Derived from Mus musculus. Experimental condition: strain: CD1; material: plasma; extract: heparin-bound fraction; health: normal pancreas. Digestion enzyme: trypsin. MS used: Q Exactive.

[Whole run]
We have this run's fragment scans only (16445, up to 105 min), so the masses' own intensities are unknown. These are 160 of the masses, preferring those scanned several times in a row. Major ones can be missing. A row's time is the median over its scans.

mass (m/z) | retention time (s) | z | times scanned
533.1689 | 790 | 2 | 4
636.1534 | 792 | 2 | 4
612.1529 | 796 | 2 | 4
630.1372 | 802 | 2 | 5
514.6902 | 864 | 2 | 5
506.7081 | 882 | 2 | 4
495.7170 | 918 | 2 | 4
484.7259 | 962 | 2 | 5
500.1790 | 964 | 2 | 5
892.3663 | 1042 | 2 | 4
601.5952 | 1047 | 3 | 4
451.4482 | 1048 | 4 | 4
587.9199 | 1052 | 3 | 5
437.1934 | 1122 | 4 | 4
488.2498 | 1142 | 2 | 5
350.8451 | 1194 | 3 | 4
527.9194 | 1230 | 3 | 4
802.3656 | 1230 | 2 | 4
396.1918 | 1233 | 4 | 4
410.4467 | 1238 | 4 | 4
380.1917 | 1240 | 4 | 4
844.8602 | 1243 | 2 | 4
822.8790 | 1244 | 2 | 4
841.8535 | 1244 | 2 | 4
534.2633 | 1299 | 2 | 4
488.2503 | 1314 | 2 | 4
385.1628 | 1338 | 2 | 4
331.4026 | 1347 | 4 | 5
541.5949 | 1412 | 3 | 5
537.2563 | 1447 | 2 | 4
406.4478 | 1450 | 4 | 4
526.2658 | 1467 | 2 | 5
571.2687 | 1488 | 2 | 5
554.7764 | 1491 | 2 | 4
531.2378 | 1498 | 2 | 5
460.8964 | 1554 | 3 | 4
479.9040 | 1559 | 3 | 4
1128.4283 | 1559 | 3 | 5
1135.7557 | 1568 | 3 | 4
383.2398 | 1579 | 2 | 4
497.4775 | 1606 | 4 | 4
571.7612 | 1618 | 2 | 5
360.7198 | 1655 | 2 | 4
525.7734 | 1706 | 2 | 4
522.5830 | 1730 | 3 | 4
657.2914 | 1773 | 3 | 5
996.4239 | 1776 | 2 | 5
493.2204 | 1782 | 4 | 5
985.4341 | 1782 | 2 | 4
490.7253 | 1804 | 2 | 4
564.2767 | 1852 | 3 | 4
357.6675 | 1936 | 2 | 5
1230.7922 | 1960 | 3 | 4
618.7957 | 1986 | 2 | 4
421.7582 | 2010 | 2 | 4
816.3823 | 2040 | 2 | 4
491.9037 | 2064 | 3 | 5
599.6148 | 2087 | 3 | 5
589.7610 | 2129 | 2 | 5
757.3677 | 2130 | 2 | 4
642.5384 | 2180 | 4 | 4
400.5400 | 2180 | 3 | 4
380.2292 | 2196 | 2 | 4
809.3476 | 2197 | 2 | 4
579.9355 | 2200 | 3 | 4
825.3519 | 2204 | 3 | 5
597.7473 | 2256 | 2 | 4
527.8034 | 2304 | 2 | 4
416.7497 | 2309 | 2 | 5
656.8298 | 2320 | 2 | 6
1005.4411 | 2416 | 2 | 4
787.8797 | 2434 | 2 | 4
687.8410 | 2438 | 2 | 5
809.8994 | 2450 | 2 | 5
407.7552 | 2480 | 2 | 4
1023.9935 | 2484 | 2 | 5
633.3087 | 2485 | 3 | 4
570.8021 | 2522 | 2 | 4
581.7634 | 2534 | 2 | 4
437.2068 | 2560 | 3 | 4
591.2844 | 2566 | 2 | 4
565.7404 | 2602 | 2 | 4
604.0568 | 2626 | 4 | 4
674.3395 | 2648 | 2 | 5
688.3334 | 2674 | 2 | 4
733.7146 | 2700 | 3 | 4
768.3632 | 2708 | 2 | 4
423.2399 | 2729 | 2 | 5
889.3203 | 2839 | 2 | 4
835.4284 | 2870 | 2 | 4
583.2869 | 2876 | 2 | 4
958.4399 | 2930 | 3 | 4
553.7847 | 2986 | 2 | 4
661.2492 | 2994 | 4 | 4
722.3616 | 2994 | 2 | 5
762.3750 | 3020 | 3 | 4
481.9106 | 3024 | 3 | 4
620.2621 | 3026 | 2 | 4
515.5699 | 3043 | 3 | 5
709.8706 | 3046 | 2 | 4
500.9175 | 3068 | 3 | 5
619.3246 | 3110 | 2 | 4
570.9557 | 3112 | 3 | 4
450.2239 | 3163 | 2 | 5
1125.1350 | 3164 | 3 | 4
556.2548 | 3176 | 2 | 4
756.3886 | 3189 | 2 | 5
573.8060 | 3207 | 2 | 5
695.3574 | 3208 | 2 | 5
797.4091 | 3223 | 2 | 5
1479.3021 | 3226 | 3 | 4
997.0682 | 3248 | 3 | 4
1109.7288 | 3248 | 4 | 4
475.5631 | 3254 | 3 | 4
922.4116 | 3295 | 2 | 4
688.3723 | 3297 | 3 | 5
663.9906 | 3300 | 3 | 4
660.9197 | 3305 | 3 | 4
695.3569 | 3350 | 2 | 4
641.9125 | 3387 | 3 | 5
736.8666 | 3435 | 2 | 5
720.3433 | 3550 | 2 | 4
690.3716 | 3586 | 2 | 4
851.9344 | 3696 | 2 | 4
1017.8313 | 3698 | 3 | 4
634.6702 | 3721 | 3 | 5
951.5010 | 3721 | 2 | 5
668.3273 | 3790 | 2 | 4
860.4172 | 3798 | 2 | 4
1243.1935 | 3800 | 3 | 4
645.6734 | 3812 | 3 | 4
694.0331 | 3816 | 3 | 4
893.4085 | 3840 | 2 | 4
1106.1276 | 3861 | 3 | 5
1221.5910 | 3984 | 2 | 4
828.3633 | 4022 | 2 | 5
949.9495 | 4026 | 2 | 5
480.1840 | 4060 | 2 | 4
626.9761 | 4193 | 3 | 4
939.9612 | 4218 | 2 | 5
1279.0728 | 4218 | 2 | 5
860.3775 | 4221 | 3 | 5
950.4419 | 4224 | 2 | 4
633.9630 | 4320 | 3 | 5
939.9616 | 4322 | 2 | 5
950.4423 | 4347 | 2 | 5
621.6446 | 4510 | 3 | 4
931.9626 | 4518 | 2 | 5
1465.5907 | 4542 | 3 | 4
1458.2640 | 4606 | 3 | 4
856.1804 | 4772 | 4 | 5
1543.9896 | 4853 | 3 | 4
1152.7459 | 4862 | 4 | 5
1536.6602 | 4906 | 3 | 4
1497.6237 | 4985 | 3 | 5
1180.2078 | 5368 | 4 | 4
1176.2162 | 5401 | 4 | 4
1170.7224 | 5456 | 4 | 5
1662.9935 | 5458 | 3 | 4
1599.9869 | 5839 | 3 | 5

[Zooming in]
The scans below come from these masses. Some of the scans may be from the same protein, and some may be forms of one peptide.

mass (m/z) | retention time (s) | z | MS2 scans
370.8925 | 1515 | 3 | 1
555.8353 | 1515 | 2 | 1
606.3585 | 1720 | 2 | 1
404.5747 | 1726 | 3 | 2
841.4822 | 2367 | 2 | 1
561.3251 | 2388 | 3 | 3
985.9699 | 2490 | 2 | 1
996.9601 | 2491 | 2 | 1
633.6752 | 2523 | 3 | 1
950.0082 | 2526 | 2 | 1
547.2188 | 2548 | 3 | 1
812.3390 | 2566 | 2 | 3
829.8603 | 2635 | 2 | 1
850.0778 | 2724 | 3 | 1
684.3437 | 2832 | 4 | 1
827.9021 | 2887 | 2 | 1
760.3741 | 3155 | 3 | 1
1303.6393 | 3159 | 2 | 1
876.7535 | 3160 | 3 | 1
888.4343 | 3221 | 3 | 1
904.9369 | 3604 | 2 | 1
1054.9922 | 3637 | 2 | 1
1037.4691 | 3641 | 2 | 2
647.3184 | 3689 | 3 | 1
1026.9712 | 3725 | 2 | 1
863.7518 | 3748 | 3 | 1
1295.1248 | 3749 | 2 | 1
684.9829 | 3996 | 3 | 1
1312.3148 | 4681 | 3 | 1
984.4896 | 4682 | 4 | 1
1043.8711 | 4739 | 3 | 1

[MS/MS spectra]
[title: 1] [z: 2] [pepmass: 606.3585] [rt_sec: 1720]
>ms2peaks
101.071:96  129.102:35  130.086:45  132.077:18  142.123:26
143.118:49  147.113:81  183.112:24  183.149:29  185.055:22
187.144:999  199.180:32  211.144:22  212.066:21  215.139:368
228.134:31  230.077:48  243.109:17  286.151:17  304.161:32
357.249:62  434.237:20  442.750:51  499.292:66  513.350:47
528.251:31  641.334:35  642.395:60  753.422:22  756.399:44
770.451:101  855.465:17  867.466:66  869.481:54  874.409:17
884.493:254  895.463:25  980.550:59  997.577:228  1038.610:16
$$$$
Candidates:
  TLLNQERPIK (prob. 99%)
Source protein: Fibrinogen beta chain (Fgb, Q8K0E8)
Marked peaks:
- imm Q, 101.071
- y1-H2O, 129.102
- y1-NH3, 130.086
- y1, 147.113
- int(PI-CO), 183.149
- a2, 187.144
- int(PI), 211.144
- b2, 215.139
- int(LN), 228.134
- int(NQ), 243.109
- int(ER), 286.151
- y3, 357.249
- y7-NH3^2, 434.237
- y7^2, 442.750
- y8^2, 499.292
- y4, 513.350
- int(NQER), 528.251
- y5, 642.395
- y6-NH3, 753.422
- y6, 770.451
- b7, 855.465
- y7-NH3, 867.466
- y7, 884.493
- y8-NH3, 980.550
- y8, 997.577

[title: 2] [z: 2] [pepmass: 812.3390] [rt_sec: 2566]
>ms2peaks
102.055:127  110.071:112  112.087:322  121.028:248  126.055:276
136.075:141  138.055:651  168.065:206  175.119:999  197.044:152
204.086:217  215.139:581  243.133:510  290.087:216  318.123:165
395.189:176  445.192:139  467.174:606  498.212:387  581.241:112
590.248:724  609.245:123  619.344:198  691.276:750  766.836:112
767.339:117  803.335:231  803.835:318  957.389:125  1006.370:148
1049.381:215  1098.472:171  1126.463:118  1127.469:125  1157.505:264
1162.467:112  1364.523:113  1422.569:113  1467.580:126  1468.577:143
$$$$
Candidates:
  LESDISAQMEYC(cam)R, carrying a sodium ion in place of a proton (+21.982 Da) at an undetermined site (prob. 40%)
Source protein: Fibrinogen beta chain (Fgb, Q8K0E8), if the peptide is right
Marked peaks:
- imm E, 102.055
- imm R-NH3, 112.087
- imm Y, 136.075
- y1, 175.119
- a2, 215.139
- b2, 243.133
- y2-NH3, 318.123
- b4, 467.174
- y3, 498.212
- y4-H2O, 609.245
- y11^2, 691.276
- prec-H2O^2, 803.335
- prec-H2O^2 M+1, 803.835
- y7, 957.389
- a10, 1098.472
- b10, 1126.463
- b10 M+1, 1127.469
- y9, 1157.505
- y11-NH3, 1364.523

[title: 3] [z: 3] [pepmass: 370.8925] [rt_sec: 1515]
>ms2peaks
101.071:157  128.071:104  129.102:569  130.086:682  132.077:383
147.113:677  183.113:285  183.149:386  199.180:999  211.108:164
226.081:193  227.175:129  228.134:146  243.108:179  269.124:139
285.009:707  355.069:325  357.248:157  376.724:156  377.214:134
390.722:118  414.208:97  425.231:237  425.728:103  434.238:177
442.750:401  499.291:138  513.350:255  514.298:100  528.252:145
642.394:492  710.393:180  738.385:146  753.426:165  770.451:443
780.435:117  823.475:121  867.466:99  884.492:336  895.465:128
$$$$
Against scan 1, this peptide measures about 101.05 Da lighter. The peaks in common include that scan's y1, y3, y4, y5, y6, y7, y7^2 and y8^2.
Candidates:
  LLNQERPIK (prob. 99%)
Source protein: Fibrinogen beta chain (Fgb, Q8K0E8)
Marked peaks:
- imm Q, 101.071
- y1-H2O, 129.102
- y1-NH3, 130.086
- y1, 147.113
- a2, 199.180
- b2, 227.175
- int(LN), 228.134
- int(NQ), 243.108
- y3, 357.248
- y6-H2O^2, 376.724
- y6-NH3^2, 377.214
- int(QER), 414.208
- y7-NH3^2, 434.238
- y7^2, 442.750
- y8^2, 499.291
- y4, 513.350
- int(NQER), 528.252
- y5, 642.394
- y6-NH3, 753.426
- y6, 770.451
- y7-NH3, 867.466
- y7, 884.492

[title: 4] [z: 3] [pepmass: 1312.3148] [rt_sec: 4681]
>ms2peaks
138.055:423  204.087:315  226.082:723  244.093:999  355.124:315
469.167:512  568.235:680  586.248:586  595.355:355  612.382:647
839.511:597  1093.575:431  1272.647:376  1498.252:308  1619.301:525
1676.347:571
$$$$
Candidates:
  ENENVINEYSSILEDQRLYIDETVNDNIPLNLR (prob. 60%)
Source protein: Fibrinogen beta chain (Fgb, Q8K0E8), if the peptide is right
Marked peaks:
- b2-H2O, 226.082
- b2, 244.093
- b3-H2O, 355.124
- b4-H2O, 469.167
- b5-H2O, 568.235
- b5, 586.248
- y5-NH3, 595.355
- y5, 612.382
- y7, 839.511
- y18^2, 1093.575

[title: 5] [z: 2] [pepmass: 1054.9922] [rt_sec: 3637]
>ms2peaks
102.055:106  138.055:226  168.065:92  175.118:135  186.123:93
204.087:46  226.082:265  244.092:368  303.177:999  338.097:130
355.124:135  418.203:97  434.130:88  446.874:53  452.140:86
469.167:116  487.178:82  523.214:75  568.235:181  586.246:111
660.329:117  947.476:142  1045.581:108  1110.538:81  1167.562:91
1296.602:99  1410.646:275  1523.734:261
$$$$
Candidates:
  ENENVINE(cam)YSSILEDQR (prob. 75%)
Source protein: Fibrinogen beta chain (Fgb, Q8K0E8), if the peptide is right
Marked peaks:
- a1, 102.055
- y1, 175.118
- b2-H2O, 226.082
- b2, 244.092
- y2, 303.177
- b3-H2O, 355.124
- y3, 418.203
- b4-H2O, 469.167
- b4, 487.178
- b5-H2O, 568.235
- b5, 586.246
- y5, 660.329
- y8, 947.476
- y9, 1110.538
- y10, 1296.602
- y11, 1410.646
- y12, 1523.734

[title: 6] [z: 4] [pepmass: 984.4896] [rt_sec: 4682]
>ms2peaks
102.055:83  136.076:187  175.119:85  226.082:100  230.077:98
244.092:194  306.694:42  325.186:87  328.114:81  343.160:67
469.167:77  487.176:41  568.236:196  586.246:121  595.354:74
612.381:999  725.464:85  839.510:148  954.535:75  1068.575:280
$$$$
Candidates:
  ENENVINEYSSILEDQRLYIDETVNDNIPLNLR (prob. 90%)
Source protein: Fibrinogen beta chain (Fgb, Q8K0E8)
Marked peaks:
- a1, 102.055
- imm Y, 136.076
- y1, 175.119
- b2-H2O, 226.082
- int(ND), 230.077
- b2, 244.092
- y5^2, 306.694
- int(NIP), 325.186
- int(ENV), 343.160
- b4-H2O, 469.167
- b4, 487.176
- b5-H2O, 568.236
- b5, 586.246
- y5-NH3, 595.354
- y5, 612.381
- y6, 725.464
- y7, 839.510
- y8, 954.535
- y9, 1068.575

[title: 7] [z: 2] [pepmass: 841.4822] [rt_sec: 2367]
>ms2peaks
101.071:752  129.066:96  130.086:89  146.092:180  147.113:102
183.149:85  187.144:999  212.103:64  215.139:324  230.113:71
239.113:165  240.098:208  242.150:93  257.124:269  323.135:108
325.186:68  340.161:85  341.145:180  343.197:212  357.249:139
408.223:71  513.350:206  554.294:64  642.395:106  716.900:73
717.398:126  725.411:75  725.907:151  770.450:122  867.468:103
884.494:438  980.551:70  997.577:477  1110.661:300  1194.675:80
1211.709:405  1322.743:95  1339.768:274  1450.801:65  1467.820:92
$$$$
Compared with scan 1, the neutral mass is about 470.25 Da heavier. Shared peaks include that scan's b2, y1, y3, y4, y5, y6, y7 and y8.
Candidates:
  TLQQTLLNQERPIK (prob. 99%)
Source protein: Fibrinogen beta chain (Fgb, Q8K0E8)
Marked peaks:
- imm Q, 101.071
- y1-NH3, 130.086
- y1, 147.113
- a2, 187.144
- int(QT-H2O), 212.103
- b2, 215.139
- int(QT), 230.113
- int(LQ), 242.150
- int(QQ), 257.124
- b3-H2O, 325.186
- b3, 343.197
- y3, 357.249
- y4, 513.350
- b5-H2O, 554.294
- y5, 642.395
- y12-H2O^2, 725.411
- y12-NH3^2, 725.907
- y6, 770.450
- y7-NH3, 867.468
- y7, 884.494
- y8-NH3, 980.551
- y8, 997.577
- y9, 1110.661
- y10-NH3, 1194.675
- y10, 1211.709
- y11-NH3, 1322.743
- y11, 1339.768
- y12-NH3, 1450.801
- y12, 1467.820

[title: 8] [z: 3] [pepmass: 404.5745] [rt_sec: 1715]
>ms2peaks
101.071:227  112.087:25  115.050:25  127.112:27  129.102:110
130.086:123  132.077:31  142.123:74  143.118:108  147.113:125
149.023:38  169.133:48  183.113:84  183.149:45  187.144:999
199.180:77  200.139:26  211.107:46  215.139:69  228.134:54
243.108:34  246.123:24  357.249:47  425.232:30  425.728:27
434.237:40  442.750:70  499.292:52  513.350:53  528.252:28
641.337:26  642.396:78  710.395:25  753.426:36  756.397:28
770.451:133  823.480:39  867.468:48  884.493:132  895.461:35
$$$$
The same neutral mass as scan 1, at another charge and at about the same time. Recurring here: that scan's y1, y3, y4, y5, y6, y7, y7^2 and y8^2.
Candidates:
  TLLNQERPIK (prob. 99%)
Source protein: Fibrinogen beta chain (Fgb, Q8K0E8)
Marked peaks:
- imm Q, 101.071
- imm R-NH3, 112.087
- y1-H2O, 129.102
- y1-NH3, 130.086
- y1, 147.113
- a2, 187.144
- int(LN-CO), 200.139
- b2, 215.139
- int(LN), 228.134
- int(NQ), 243.108
- y3, 357.249
- y7-NH3^2, 434.237
- y7^2, 442.750
- y8^2, 499.292
- y4, 513.350
- int(NQER), 528.252
- y5, 642.396
- y6-NH3, 753.426
- y6, 770.451
- y7-NH3, 867.468
- y7, 884.493

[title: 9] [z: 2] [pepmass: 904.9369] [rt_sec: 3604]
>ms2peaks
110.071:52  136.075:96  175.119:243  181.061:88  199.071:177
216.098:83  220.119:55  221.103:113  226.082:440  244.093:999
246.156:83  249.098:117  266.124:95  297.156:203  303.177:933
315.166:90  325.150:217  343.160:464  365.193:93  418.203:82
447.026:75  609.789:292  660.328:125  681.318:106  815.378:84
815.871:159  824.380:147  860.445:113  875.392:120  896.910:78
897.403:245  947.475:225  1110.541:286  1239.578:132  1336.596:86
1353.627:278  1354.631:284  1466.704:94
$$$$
Candidates:
  ENVINEYSSILEDQR (prob. 99%)
Source protein: Fibrinogen beta chain (Fgb, Q8K0E8)
Marked peaks:
- imm Y, 136.075
- y1, 175.119
- a2, 216.098
- b2-H2O, 226.082
- b2, 244.093
- y2, 303.177
- a3, 315.166
- b3-H2O, 325.150
- b3, 343.160
- y3, 418.203
- y5, 660.328
- b6-H2O, 681.318
- y7, 860.445
- y8, 947.475
- y9, 1110.541
- y10, 1239.578
- y11-NH3, 1336.596
- y11, 1353.627
- y11 M+1, 1354.631
- y12, 1466.704

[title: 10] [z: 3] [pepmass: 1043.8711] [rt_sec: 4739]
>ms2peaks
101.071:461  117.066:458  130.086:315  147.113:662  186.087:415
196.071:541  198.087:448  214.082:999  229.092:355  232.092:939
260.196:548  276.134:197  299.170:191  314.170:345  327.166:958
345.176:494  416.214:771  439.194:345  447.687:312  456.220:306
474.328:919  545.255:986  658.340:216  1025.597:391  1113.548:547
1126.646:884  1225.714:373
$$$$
Candidates:
  (cam)-SSIAELNNNIQSVSDTSSVTFQYLTLLK (prob. 40%)
Source protein: Fibrinogen beta chain (Fgb, Q8K0E8), if the peptide is right
Marked peaks:
- imm Q, 101.071
- a1, 117.066
- y1-NH3, 130.086
- y1, 147.113
- b2-H2O, 214.082
- int(NN), 229.092
- b2, 232.092
- y2, 260.196
- int(FQ), 276.134
- int(IAE), 314.170
- b3-H2O, 327.166
- b3, 345.176
- b4, 416.214
- int(FQY), 439.194
- int(LNNN), 456.220
- y4, 474.328
- b5, 545.255
- b6, 658.340
- y8, 1025.597
- b10, 1113.548
- y9, 1126.646
- y10, 1225.714

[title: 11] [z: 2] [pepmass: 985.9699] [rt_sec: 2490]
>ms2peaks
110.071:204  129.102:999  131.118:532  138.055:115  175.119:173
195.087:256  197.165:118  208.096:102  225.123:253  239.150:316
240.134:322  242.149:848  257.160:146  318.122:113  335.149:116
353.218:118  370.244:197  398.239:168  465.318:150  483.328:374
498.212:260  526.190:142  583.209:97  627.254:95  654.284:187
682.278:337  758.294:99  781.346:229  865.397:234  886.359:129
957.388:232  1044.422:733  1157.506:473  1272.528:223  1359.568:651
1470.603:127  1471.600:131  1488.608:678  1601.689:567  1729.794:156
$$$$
Candidates:
  IQKLESDISAQMEYC(cam)R (prob. 99%)
Source protein: Fibrinogen beta chain (Fgb, Q8K0E8)
Marked peaks:
- y1, 175.119
- b2-NH3, 225.123
- b2, 242.149
- int(QK), 257.160
- y2-NH3, 318.122
- y2, 335.149
- b3-NH3, 353.218
- b3, 370.244
- b4-H2O, 465.318
- b4, 483.328
- y3, 498.212
- y4, 627.254
- y5, 758.294
- y14^2, 865.397
- y6, 886.359
- y7, 957.388
- y8, 1044.422
- y9, 1157.506
- y10, 1272.528
- y11, 1359.568
- y12-H2O, 1470.603
- y12-H2O M+1, 1471.600
- y12, 1488.608
- y13, 1601.689
- y14, 1729.794

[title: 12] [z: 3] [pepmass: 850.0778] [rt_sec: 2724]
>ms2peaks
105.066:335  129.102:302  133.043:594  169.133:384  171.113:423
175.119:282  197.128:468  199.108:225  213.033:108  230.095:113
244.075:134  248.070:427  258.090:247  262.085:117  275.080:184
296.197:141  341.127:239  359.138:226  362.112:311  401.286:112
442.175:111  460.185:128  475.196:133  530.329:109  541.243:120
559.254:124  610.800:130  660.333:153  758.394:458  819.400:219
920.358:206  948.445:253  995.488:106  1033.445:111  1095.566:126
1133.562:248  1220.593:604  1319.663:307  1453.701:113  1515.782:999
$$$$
Candidates:
  TPC(cam)TVSC(cam)NIPVVSGKEC(cam)EEIIR (prob. 99%)
Source protein: Fibrinogen beta chain (Fgb, Q8K0E8)
Marked peaks:
- imm C(cam), 133.043
- int(PV-CO), 169.133
- a2, 171.113
- y1, 175.119
- int(PV), 197.128
- b2, 199.108
- int(PC(cam)-CO), 230.095
- int(C(cam)T-H2O), 244.075
- int(SC(cam)), 248.070
- int(PC(cam)), 258.090
- int(C(cam)T), 262.085
- int(C(cam)N), 275.080
- int(PVV), 296.197
- b3-H2O, 341.127
- b3, 359.138
- int(SC(cam)N), 362.112
- y3, 401.286
- b4-H2O, 442.175
- b4, 460.185
- int(SC(cam)NI), 475.196
- y4, 530.329
- b5-H2O, 541.243
- b5, 559.254
- y10^2, 610.800
- y11^2, 660.333
- y13^2, 758.394
- y6, 819.400
- b8, 920.358
- y7, 948.445
- y17^2, 995.488
- b9, 1033.445
- y9, 1133.562
- y10, 1220.593
- y11, 1319.663
- y13, 1515.782

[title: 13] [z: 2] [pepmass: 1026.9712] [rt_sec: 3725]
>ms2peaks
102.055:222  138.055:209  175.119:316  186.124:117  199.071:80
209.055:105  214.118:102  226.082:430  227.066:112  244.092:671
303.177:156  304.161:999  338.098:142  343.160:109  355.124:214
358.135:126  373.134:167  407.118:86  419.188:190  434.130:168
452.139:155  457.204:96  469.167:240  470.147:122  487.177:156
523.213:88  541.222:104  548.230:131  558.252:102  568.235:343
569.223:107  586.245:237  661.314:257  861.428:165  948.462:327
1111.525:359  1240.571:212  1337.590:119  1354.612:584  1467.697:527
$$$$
Compared with scan 9, the neutral mass is about 244.07 Da heavier. Recurring here: scan 9's b2 and y1. Moved by the same mass: that scan's y9 to 1354.612 (y11 here).
Candidates:
  ENENVINEYSSILEDQ(deam)R (prob. 98%)
Source protein: Fibrinogen beta chain (Fgb, Q8K0E8)
Marked peaks:
- a1, 102.055
- y1, 175.119
- int(NV-CO), 186.124
- int(NV), 214.118
- b2-H2O, 226.082
- b2-NH3, 227.066
- b2, 244.092
- y2, 304.161
- int(ENV), 343.160
- b3-H2O, 355.124
- int(NEN), 358.135
- b3, 373.134
- y3, 419.188
- int(NENV), 457.204
- b4-H2O, 469.167
- b4-NH3, 470.147
- b4, 487.177
- y4, 548.230
- a5, 558.252
- b5-H2O, 568.235
- b5-NH3, 569.223
- b5, 586.245
- y5, 661.314
- y7, 861.428
- y8, 948.462
- y9, 1111.525
- y10, 1240.571
- y11-NH3, 1337.590
- y11, 1354.612
- y12, 1467.697

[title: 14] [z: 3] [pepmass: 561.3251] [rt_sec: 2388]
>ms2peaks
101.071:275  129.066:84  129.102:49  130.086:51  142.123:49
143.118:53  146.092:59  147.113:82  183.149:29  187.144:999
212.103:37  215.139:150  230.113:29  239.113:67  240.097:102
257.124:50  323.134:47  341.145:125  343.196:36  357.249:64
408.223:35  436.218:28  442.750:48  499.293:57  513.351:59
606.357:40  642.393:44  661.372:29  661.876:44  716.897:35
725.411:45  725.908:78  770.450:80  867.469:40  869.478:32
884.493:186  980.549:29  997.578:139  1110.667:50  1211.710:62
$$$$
Same neutral mass as scan 7, in a different charge state and at about the same time. The peaks in common include scan 7's y3, y4, y5, y6, y7, y8, y9 and y10.
Candidates:
  TLQQTLLNQERPIK (prob. 99%)
Source protein: Fibrinogen beta chain (Fgb, Q8K0E8)
Marked peaks:
- imm Q, 101.071
- y1-H2O, 129.102
- y1-NH3, 130.086
- y1, 147.113
- a2, 187.144
- int(QT-H2O), 212.103
- b2, 215.139
- int(QT), 230.113
- int(QQ), 257.124
- b3, 343.196
- y3, 357.249
- y7^2, 442.750
- y8^2, 499.293
- y4, 513.351
- y10^2, 606.357
- y5, 642.393
- y11-NH3^2, 661.876
- y12-H2O^2, 725.411
- y12-NH3^2, 725.908
- y6, 770.450
- y7-NH3, 867.469
- y7, 884.493
- y8-NH3, 980.549
- y8, 997.578
- y9, 1110.667
- y10, 1211.710

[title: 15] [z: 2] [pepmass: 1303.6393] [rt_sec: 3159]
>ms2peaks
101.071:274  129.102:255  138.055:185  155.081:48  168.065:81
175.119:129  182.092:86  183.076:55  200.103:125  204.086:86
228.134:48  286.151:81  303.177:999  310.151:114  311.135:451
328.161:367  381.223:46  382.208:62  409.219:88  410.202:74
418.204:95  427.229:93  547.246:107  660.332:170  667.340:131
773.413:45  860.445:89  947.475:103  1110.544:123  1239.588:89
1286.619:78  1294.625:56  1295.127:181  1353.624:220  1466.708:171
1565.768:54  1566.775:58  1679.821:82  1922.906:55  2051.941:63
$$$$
Relative to scan 9, the neutral mass is about 797.40 Da heavier. Shared peaks include that scan's y3, y5, y7, y8, y9, y10, y11 and y12.
Candidates:
  QAQVKENENVINEYSSILEDQR (prob. 99%)
Source protein: Fibrinogen beta chain (Fgb, Q8K0E8)
Marked peaks:
- a1, 101.071
- y1, 175.119
- b2-H2O, 182.092
- b2-NH3, 183.076
- b2, 200.103
- int(QV), 228.134
- y2-NH3, 286.151
- y2, 303.177
- b3-H2O, 310.151
- b3-NH3, 311.135
- b3, 328.161
- b4-H2O, 409.219
- b4-NH3, 410.202
- y3, 418.204
- b4, 427.229
- y4, 547.246
- y5, 660.332
- b6-NH3, 667.340
- y6, 773.413
- y7, 860.445
- y8, 947.475
- y9, 1110.544
- y10, 1239.588
- prec-H2O^2, 1294.625
- prec-NH3^2, 1295.127
- y11, 1353.624
- y12, 1466.708
- y13, 1565.768
- y13 M+1, 1566.775
- y14, 1679.821
- y16, 1922.906
- y17, 2051.941

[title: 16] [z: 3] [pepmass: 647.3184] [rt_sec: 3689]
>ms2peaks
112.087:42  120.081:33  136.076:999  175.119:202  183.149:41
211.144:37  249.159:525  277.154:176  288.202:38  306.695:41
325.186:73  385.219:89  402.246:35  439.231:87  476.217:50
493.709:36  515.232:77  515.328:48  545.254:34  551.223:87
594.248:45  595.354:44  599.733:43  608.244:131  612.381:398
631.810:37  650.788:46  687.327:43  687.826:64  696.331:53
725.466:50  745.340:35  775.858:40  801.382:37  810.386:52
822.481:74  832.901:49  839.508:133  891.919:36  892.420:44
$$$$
Compared with scan 6, this peptide measures about 1995.00 Da lighter. Shared peaks include that scan's y1, y5, y5^2, y6 and y7.
Candidates:
  LYIDETVNDNIPLNLR with a calcium ion in place of two protons (+37.947 Da) (unlocalised) (prob. 90%)
Source protein: Fibrinogen beta chain (Fgb, Q8K0E8)
Marked peaks:
- imm R-NH3, 112.087
- imm Y, 136.076
- y1, 175.119
- int(IP-CO), 183.149
- int(IP), 211.144
- a2, 249.159
- b2, 277.154
- y2, 288.202
- y5^2, 306.695
- int(NIP), 325.186
- y3-NH3, 385.219
- y3, 402.246
- y4, 515.328
- y9-NH3^2, 545.254
- y5-NH3, 595.354
- y5, 612.381
- y6, 725.466
- y13^2, 775.858
- y7-NH3, 822.481
- y7, 839.508

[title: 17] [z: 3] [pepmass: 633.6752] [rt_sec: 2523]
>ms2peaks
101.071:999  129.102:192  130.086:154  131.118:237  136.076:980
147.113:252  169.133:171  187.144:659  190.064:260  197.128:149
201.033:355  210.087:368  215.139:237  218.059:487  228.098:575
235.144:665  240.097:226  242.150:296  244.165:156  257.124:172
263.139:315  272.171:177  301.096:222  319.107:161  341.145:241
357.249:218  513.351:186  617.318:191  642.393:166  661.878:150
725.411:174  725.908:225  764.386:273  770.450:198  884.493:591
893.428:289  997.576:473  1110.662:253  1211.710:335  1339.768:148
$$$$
Compared with scan 14, this peptide measures about 217.05 Da heavier. Shared peaks include that scan's y3, y4, y5, y6, y7, y8, y9 and y10.
Candidates:
  GC(cam)TLQQTLLNQERPIK (prob. 99%)
Source protein: Fibrinogen beta chain (Fgb, Q8K0E8)
Marked peaks:
- imm Q, 101.071
- y1-H2O, 129.102
- y1-NH3, 130.086
- y1, 147.113
- a2, 190.064
- b2, 218.059
- b3-H2O, 301.096
- b3, 319.107
- y3, 357.249
- y4, 513.351
- y5, 642.393
- y11-NH3^2, 661.878
- y12-H2O^2, 725.411
- y12-NH3^2, 725.908
- y6, 770.450
- y7, 884.493
- y8, 997.576
- y9, 1110.662
- y10, 1211.710
- y11, 1339.768

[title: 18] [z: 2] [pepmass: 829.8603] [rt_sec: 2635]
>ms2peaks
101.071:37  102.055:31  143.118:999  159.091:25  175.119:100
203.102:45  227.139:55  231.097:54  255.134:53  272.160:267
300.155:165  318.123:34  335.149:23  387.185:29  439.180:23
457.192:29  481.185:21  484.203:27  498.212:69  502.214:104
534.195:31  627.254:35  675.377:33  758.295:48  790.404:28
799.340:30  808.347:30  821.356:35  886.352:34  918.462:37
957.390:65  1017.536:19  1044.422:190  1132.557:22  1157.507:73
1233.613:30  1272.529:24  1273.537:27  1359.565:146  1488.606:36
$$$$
Against scan 11, this peptide measures about 312.22 Da lighter. Recurring here: scan 11's y5, y6, y7, y8, y9, y10, y11 and y12.
Candidates:
  (cam)-LESDISAQMEYC(cam)R (prob. 85%)
Source protein: Fibrinogen beta chain (Fgb, Q8K0E8)
Marked peaks:
- imm Q, 101.071
- imm E, 102.055
- a1, 143.118
- y1, 175.119
- a2, 272.160
- b2, 300.155
- y2-NH3, 318.123
- y2, 335.149
- b3, 387.185
- y3-NH3, 481.185
- b4-H2O, 484.203
- y3, 498.212
- b4, 502.214
- y4, 627.254
- y5, 758.295
- y6, 886.352
- y7, 957.390
- y8, 1044.422
- y9, 1157.507
- y10, 1272.529
- y10 M+1, 1273.537
- y11, 1359.565
- y12, 1488.606

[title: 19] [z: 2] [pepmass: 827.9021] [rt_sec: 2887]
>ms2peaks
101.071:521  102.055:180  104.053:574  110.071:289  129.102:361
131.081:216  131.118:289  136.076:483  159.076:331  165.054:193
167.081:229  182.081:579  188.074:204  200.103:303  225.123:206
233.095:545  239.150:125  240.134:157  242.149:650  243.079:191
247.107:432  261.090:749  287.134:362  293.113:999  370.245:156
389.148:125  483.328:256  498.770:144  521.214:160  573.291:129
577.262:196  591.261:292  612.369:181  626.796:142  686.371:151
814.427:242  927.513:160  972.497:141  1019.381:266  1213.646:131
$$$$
Relative to scan 11, this peptide measures about 316.14 Da lighter. The peaks in common include scan 11's b2, b3 and b4. Shifted by that mass: scan 11's y3 to 182.081 (y1 here).
Candidates:
  IQKLESDISAQMEY (prob. 99%)
Source protein: Fibrinogen beta chain (Fgb, Q8K0E8)
Marked peaks:
- imm Q, 101.071
- imm E, 102.055
- imm M, 104.053
- imm Y, 136.076
- y1, 182.081
- b2-NH3, 225.123
- b2, 242.149
- int(SAQ), 287.134
- y2-H2O, 293.113
- b3, 370.245
- int(QME), 389.148
- b4, 483.328
- b9-H2O^2, 498.770
- b5, 612.369
- b7, 814.427
- b8, 927.513
- b11, 1213.646

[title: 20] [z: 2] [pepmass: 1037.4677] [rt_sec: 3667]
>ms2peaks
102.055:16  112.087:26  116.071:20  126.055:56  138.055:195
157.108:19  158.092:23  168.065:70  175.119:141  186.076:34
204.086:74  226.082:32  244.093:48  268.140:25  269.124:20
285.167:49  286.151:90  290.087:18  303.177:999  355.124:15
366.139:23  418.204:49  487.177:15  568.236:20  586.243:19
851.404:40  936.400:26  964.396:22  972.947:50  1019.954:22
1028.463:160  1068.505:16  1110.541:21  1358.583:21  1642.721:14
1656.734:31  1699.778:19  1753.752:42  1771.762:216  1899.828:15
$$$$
Candidates: no peptide assigned

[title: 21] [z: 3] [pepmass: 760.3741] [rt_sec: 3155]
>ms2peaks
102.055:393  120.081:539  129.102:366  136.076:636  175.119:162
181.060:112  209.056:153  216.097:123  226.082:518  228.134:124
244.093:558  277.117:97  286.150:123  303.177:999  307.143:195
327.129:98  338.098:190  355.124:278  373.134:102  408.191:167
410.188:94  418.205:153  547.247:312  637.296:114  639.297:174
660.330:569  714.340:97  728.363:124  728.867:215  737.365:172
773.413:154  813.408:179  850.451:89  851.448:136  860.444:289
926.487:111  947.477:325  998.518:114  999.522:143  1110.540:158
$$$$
Against scan 15, this peptide measures about 327.16 Da lighter. The peaks in common include that scan's y2, y3, y4, y5, y6, y7, y8 and y9.
Candidates:
  VKENENVINEYSSILEDQR (prob. 99%)
Source protein: Fibrinogen beta chain (Fgb, Q8K0E8)
Marked peaks:
- imm E, 102.055
- imm Y, 136.076
- y1, 175.119
- int(EN-CO), 216.097
- int(EN-H2O), 226.082
- int(IN), 228.134
- int(EN), 244.093
- y2-NH3, 286.150
- y2, 303.177
- int(ENE-H2O), 355.124
- int(ENE), 373.134
- y3, 418.205
- y4, 547.247
- y5, 660.330
- b6, 714.340
- y6, 773.413
- b7, 813.408
- y7, 860.444
- b8, 926.487
- y8, 947.477
- y9, 1110.540

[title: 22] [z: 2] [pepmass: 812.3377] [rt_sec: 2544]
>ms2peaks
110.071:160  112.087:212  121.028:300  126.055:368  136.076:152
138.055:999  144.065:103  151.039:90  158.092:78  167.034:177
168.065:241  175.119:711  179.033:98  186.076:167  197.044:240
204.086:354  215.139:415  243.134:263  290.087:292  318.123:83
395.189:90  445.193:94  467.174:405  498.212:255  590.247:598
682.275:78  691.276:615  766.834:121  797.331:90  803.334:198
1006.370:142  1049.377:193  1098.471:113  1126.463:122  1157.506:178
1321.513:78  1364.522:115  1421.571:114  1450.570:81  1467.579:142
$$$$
Candidates: no reliable match

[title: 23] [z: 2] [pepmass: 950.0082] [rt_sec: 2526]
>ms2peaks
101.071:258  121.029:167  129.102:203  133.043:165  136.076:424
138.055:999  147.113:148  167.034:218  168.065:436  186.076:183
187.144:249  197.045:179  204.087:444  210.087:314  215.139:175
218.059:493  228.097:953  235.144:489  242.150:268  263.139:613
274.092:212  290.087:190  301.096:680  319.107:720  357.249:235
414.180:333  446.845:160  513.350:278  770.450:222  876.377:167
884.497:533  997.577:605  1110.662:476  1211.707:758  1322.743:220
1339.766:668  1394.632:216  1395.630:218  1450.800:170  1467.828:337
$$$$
Same neutral mass as scan 17, at another charge and at about the same time. Shared peaks include scan 17's y3, y4, y6, y7, y8, y9, y10 and y11.
Candidates:
  GC(cam)TLQQTLLNQERPIK (prob. 99%)
Source protein: Fibrinogen beta chain (Fgb, Q8K0E8)
Marked peaks:
- imm Q, 101.071
- y1-H2O, 129.102
- imm C(cam), 133.043
- y1, 147.113
- int(TL-CO), 187.144
- int(TL), 215.139
- b2, 218.059
- int(LQ), 242.150
- b3-H2O, 301.096
- b3, 319.107
- y3, 357.249
- b4-H2O, 414.180
- y4, 513.350
- y6, 770.450
- y7, 884.497
- y8, 997.577
- y9, 1110.662
- y10, 1211.707
- y11-NH3, 1322.743
- y11, 1339.766
- y12-NH3, 1450.800
- y12, 1467.828

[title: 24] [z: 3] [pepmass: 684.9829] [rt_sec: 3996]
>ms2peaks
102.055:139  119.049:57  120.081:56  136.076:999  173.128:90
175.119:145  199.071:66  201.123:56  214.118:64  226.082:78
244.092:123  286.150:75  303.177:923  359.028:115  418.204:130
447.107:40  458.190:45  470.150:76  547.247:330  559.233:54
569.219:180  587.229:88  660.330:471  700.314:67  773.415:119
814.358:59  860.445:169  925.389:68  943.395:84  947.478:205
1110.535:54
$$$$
Compared with scan 21, the neutral mass is about 226.17 Da lighter. Recurring here: scan 21's y2, y3, y4, y5, y6, y7, y8 and y9. Shifted by that mass: scan 21's b7 to 587.229 (b5 here), b8 to 700.314 (b6 here).
Candidates:
  ENEN(deam)VINEYSSILEDQR (prob. 95%)
Source protein: Fibrinogen beta chain (Fgb, Q8K0E8)
Marked peaks:
- a1, 102.055
- imm Y, 136.076
- int(SI-CO), 173.128
- y1, 175.119
- int(SI), 201.123
- b2-H2O, 226.082
- b2, 244.092
- y2-NH3, 286.150
- y2, 303.177
- y3, 418.204
- int(NEN(deam)V), 458.190
- b4-H2O, 470.150
- y4, 547.247
- a5, 559.233
- b5-H2O, 569.219
- b5, 587.229
- y5, 660.330
- b6, 700.314
- y6, 773.415
- b7, 814.358
- y7, 860.445
- b8-H2O, 925.389
- b8, 943.395
- y8, 947.478
- y9, 1110.535

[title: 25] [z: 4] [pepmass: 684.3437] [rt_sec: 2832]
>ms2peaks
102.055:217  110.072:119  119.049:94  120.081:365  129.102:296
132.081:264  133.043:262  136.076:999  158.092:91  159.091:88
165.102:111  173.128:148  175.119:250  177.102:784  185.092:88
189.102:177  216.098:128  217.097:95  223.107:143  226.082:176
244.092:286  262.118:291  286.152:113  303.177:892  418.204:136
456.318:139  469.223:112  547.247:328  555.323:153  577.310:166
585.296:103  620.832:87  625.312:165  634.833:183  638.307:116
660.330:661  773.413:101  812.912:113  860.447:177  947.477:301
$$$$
Against scan 15, this peptide measures about 128.08 Da heavier. Recurring here: scan 15's y1, y2, y3, y4, y5, y6, y7 and y8. Shifted by that mass: scan 15's b4 to 555.323 (b5 here).
Candidates:
  KQAQVKENENVINEYSSILEDQR (prob. 99%)
Source protein: Fibrinogen beta chain (Fgb, Q8K0E8)
Marked peaks:
- imm E, 102.055
- b2-H2O^2, 120.081
- imm Y, 136.076
- y1-NH3, 158.092
- y1, 175.119
- int(EN-CO), 216.098
- int(EN-H2O), 226.082
- int(EN), 244.092
- y2-NH3, 286.152
- y2, 303.177
- y3, 418.204
- y4, 547.247
- b5, 555.323
- b10^2, 585.296
- b11^2, 634.833
- y5, 660.330
- y6, 773.413
- b14^2, 812.912
- y7, 860.447
- y8, 947.477

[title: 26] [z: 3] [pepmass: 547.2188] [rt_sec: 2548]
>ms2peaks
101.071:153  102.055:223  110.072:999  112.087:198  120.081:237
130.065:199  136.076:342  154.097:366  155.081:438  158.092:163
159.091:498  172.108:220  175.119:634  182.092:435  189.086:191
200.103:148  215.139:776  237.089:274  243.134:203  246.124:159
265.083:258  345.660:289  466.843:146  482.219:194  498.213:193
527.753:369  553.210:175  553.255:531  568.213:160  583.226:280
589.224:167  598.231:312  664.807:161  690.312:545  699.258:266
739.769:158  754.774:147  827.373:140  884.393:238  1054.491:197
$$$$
Candidates:
  LESDISAQMEYC(cam)R with a calcium ion in place of two protons (+37.947 Da) (unlocalised) (prob. 30%)
Source protein: Fibrinogen beta chain (Fgb, Q8K0E8), if the peptide is right
Marked peaks:
- imm Q, 101.071
- imm E, 102.055
- imm R-NH3, 112.087
- imm Y, 136.076
- y1-NH3, 158.092
- y1, 175.119
- a2, 215.139
- b2, 243.134
- y3, 498.213
- y9-H2O^2, 589.224
- y9^2, 598.231
- y11^2, 699.258
- y12-H2O^2, 754.774
- b8-NH3, 827.373

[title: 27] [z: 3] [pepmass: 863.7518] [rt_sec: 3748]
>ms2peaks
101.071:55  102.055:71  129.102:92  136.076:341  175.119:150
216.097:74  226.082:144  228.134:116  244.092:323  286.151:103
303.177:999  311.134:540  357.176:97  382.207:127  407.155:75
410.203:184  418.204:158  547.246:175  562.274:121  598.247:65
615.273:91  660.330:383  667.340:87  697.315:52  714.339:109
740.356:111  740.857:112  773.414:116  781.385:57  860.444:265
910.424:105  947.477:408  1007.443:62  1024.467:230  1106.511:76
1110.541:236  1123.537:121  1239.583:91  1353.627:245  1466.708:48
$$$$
Compared with scan 15, this peptide measures about 17.03 Da lighter. Shared peaks include scan 15's y5, y6, y7, y8, y9, y10, y11 and y12. Shifted by that mass: that scan's b3 to 311.134, b4 to 410.203.
Candidates:
  (pyro)-QAQVKENENVINEYSSILEDQR (prob. 99%)
Source protein: Fibrinogen beta chain (Fgb, Q8K0E8)
Marked peaks:
- imm Q, 101.071
- imm E, 102.055
- imm Y, 136.076
- y1, 175.119
- int(EN-CO), 216.097
- int(EN-H2O), 226.082
- int(QV), 228.134
- int(EN), 244.092
- y2-NH3, 286.151
- y2, 303.177
- b3, 311.134
- int(INE), 357.176
- a4, 382.207
- int(NEY), 407.155
- b4, 410.203
- y3, 418.204
- y4, 547.246
- b10^2, 562.274
- y5, 660.330
- b6, 667.340
- b13^2, 740.356
- b13^2 M+1, 740.857
- y6, 773.414
- b7, 781.385
- y7, 860.444
- b8, 910.424
- y8, 947.477
- b9-NH3, 1007.443
- b9, 1024.467
- b10-NH3, 1106.511
- y9, 1110.541
- b10, 1123.537
- y10, 1239.583
- y11, 1353.627
- y12, 1466.708

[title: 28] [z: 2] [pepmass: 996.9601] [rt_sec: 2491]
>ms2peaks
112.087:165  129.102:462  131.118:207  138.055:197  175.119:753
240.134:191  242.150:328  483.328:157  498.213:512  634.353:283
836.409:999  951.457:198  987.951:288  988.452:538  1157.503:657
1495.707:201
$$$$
Candidates:
  IQKLESDISAQMEYC(cam)R + a sodium ion in place of a proton (+21.982 Da) (site open) (prob. 40%)
Source protein: Fibrinogen beta chain (Fgb, Q8K0E8), if the peptide is right
Marked peaks:
- imm R-NH3, 112.087
- y1, 175.119
- b2, 242.150
- b4, 483.328
- y3, 498.213
- b5, 634.353
- b7, 836.409
- prec-H2O^2, 987.951
- prec-NH3^2, 988.452
- y9, 1157.503
- b13, 1495.707

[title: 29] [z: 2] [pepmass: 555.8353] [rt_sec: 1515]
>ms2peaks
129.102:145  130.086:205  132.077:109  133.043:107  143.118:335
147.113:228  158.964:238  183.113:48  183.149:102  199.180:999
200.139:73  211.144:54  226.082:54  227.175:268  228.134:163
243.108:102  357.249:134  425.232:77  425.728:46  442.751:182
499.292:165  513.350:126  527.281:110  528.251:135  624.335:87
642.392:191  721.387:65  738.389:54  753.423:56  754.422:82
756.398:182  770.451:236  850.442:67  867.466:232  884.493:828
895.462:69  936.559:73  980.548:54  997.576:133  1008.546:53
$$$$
The same neutral mass as scan 3, at another charge and at about the same time. Recurring here: that scan's y1, y3, y4, y5, y6, y7, y7^2 and y8^2.
Candidates:
  LLNQERPIK (prob. 99%)
Source protein: Fibrinogen beta chain (Fgb, Q8K0E8)
Marked peaks:
- y1-H2O, 129.102
- y1-NH3, 130.086
- y1, 147.113
- int(PI-CO), 183.149
- a2, 199.180
- int(LN-CO), 200.139
- int(PI), 211.144
- b2, 227.175
- int(LN), 228.134
- int(NQ), 243.108
- y3, 357.249
- y7^2, 442.751
- y8^2, 499.292
- y4, 513.350
- int(NQER), 528.251
- y5, 642.392
- y6-NH3, 753.423
- b6, 754.422
- y6, 770.451
- y7-NH3, 867.466
- y7, 884.493
- y8-NH3, 980.548
- y8, 997.576

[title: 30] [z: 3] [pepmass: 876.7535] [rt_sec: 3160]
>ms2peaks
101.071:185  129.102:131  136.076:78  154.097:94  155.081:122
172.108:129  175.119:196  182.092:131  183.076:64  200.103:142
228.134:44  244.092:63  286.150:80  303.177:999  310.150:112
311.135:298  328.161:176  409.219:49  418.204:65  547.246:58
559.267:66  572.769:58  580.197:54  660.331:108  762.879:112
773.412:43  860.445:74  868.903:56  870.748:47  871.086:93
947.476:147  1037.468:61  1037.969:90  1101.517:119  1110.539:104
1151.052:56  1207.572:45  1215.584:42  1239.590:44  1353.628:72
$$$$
Relative to scan 15, this peptide measures about 21.97 Da heavier. Shared peaks include that scan's y4, y5, y6, y7, y8, y9, y10 and y11.
Candidates:
  QAQVKENENVINEYSSILEDQR and a sodium ion in place of a proton (+21.982 Da), position not fixed by the fragments (prob. 90%)
Source protein: Fibrinogen beta chain (Fgb, Q8K0E8)
Marked peaks:
- a1, 101.071
- imm Y, 136.076
- a2, 172.108
- y1, 175.119
- b2-H2O, 182.092
- b2-NH3, 183.076
- b2, 200.103
- int(QV), 228.134
- int(EN), 244.092
- y2-NH3, 286.150
- y2, 303.177
- b3-H2O, 310.150
- b3-NH3, 311.135
- b3, 328.161
- b4-H2O, 409.219
- y3, 418.204
- y4, 547.246
- b10-H2O^2, 572.769
- y5, 660.331
- y6, 773.412
- y7, 860.445
- prec-H2O^3, 870.748
- prec-NH3^3, 871.086
- y8, 947.476
- y17^2, 1037.468
- y17^2 M+1, 1037.969
- y18^2, 1101.517
- y9, 1110.539
- y19^2, 1151.052
- y10, 1239.590
- y11, 1353.628

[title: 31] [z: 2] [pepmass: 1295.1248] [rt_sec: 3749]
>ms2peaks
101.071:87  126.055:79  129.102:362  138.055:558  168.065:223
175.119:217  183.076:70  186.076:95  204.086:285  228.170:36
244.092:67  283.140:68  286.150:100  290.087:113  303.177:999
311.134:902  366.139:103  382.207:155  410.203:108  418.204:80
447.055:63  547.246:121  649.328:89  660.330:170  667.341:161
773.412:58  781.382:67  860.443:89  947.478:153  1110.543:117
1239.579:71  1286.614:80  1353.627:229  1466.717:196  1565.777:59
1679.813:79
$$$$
Same neutral mass as scan 27, in a different charge state and at about the same time. The peaks in common include that scan's y5, y6, y7, y8, y9, y10, y11 and y12.
Candidates:
  (pyro)-QAQVKENENVINEYSSILEDQR (prob. 99%)
Source protein: Fibrinogen beta chain (Fgb, Q8K0E8)
Marked peaks:
- imm Q, 101.071
- y1, 175.119
- b2, 183.076
- int(VK), 228.170
- int(EN), 244.092
- a3, 283.140
- y2-NH3, 286.150
- y2, 303.177
- b3, 311.134
- a4, 382.207
- b4, 410.203
- y3, 418.204
- y4, 547.246
- b6-H2O, 649.328
- y5, 660.330
- b6, 667.341
- y6, 773.412
- b7, 781.382
- y7, 860.443
- y8, 947.478
- y9, 1110.543
- y10, 1239.579
- prec-NH3^2, 1286.614
- y11, 1353.627
- y12, 1466.717
- y13, 1565.777
- y14, 1679.813

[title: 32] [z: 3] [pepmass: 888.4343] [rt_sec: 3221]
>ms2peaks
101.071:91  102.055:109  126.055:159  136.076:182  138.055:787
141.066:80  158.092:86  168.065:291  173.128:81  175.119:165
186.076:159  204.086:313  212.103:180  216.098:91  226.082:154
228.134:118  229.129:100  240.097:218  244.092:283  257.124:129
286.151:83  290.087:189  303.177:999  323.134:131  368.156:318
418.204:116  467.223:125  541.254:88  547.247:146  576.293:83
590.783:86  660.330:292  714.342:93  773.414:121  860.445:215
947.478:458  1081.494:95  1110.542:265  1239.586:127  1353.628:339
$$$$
Candidates:
  (cam)-QAQVKENENVINEYSSILEDQR (prob. 35%)
Source protein: Fibrinogen beta chain (Fgb, Q8K0E8), if the peptide is right
Marked peaks:
- imm Q, 101.071
- imm E, 102.055
- imm Y, 136.076
- a1, 158.092
- y1, 175.119
- int(EN-CO), 216.098
- int(EN-H2O), 226.082
- int(QV), 228.134
- a2, 229.129
- b2-NH3, 240.097
- int(EN), 244.092
- b2, 257.124
- y2-NH3, 286.151
- y2, 303.177
- b3-NH3, 368.156
- y3, 418.204
- b4-NH3, 467.223
- b9-NH3^2, 541.254
- y4, 547.247
- b10-NH3^2, 590.783
- y5, 660.330
- y6, 773.414
- y7, 860.445
- y8, 947.478
- b9-NH3, 1081.494
- y9, 1110.542
- y10, 1239.586
- y11, 1353.628

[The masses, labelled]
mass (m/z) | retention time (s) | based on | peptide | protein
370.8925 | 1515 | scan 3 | LLNQERPIK | Fgb
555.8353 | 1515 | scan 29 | LLNQERPIK | Fgb
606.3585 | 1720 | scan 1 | TLLNQERPIK | Fgb
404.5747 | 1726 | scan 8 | TLLNQERPIK | Fgb
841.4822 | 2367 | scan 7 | TLQQTLLNQERPIK | Fgb
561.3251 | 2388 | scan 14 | TLQQTLLNQERPIK | Fgb
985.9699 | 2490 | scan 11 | IQKLESDISAQMEYC(cam)R | Fgb
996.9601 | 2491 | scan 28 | IQKLESDISAQMEYC(cam)R with a sodium ion in place of a proton (+21.982 Da); the site is not settled (only a guess) | Fgb, if the peptide is right
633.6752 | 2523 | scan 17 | GC(cam)TLQQTLLNQERPIK | Fgb
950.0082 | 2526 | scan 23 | GC(cam)TLQQTLLNQERPIK | Fgb
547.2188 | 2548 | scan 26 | LESDISAQMEYC(cam)R with a calcium ion in place of two protons (+37.947 Da) (unlocalised) (only a guess) | Fgb, if the peptide is right
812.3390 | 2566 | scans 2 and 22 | LESDISAQMEYC(cam)R and a sodium ion in place of a proton (+21.982 Da), position not fixed by the fragments (only a guess) | Fgb, if the peptide is right
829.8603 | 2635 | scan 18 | (cam)-LESDISAQMEYC(cam)R | Fgb
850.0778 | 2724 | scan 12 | TPC(cam)TVSC(cam)NIPVVSGKEC(cam)EEIIR | Fgb
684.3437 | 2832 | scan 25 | KQAQVKENENVINEYSSILEDQR | Fgb
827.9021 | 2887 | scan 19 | IQKLESDISAQMEY | Fgb
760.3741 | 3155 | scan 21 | VKENENVINEYSSILEDQR | Fgb
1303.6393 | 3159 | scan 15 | QAQVKENENVINEYSSILEDQR | Fgb
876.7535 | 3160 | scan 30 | QAQVKENENVINEYSSILEDQR and a sodium ion in place of a proton (+21.982 Da), position not fixed by the fragments | Fgb
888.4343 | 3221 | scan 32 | (cam)-QAQVKENENVINEYSSILEDQR (only a guess) | Fgb, if the peptide is right
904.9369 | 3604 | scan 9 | ENVINEYSSILEDQR | Fgb
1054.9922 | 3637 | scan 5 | ENENVINE(cam)YSSILEDQR (uncertain) | Fgb, if the peptide is right
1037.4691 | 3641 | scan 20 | unknown | -
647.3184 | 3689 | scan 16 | LYIDETVNDNIPLNLR, carrying a calcium ion in place of two protons (+37.947 Da) at an undetermined site | Fgb
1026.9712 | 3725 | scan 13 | ENENVINEYSSILEDQ(deam)R | Fgb
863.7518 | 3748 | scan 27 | (pyro)-QAQVKENENVINEYSSILEDQR | Fgb
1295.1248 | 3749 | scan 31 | (pyro)-QAQVKENENVINEYSSILEDQR | Fgb
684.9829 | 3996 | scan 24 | ENEN(deam)VINEYSSILEDQR | Fgb
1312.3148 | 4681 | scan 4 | ENENVINEYSSILEDQRLYIDETVNDNIPLNLR (uncertain) | Fgb, if the peptide is right
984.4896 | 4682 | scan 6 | ENENVINEYSSILEDQRLYIDETVNDNIPLNLR | Fgb
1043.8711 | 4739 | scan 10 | (cam)-SSIAELNNNIQSVSDTSSVTFQYLTLLK (only a guess) | Fgb, if the peptide is right

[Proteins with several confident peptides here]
- Scans 1, 3, 6, 7, 8, 9, 11, 12, 13, 14, 15, 16, 17, 18, 19, 21, 23, 24, 25, 27, 29, 30 and 31: 15 peptides of Fibrinogen beta chain (Fgb, Q8K0E8). These scans cover residues 99-114, 148-186 and 199-236 of its 481 residues. Scans 2, 4, 5, 10, 26, 28 and 32 may belong here too.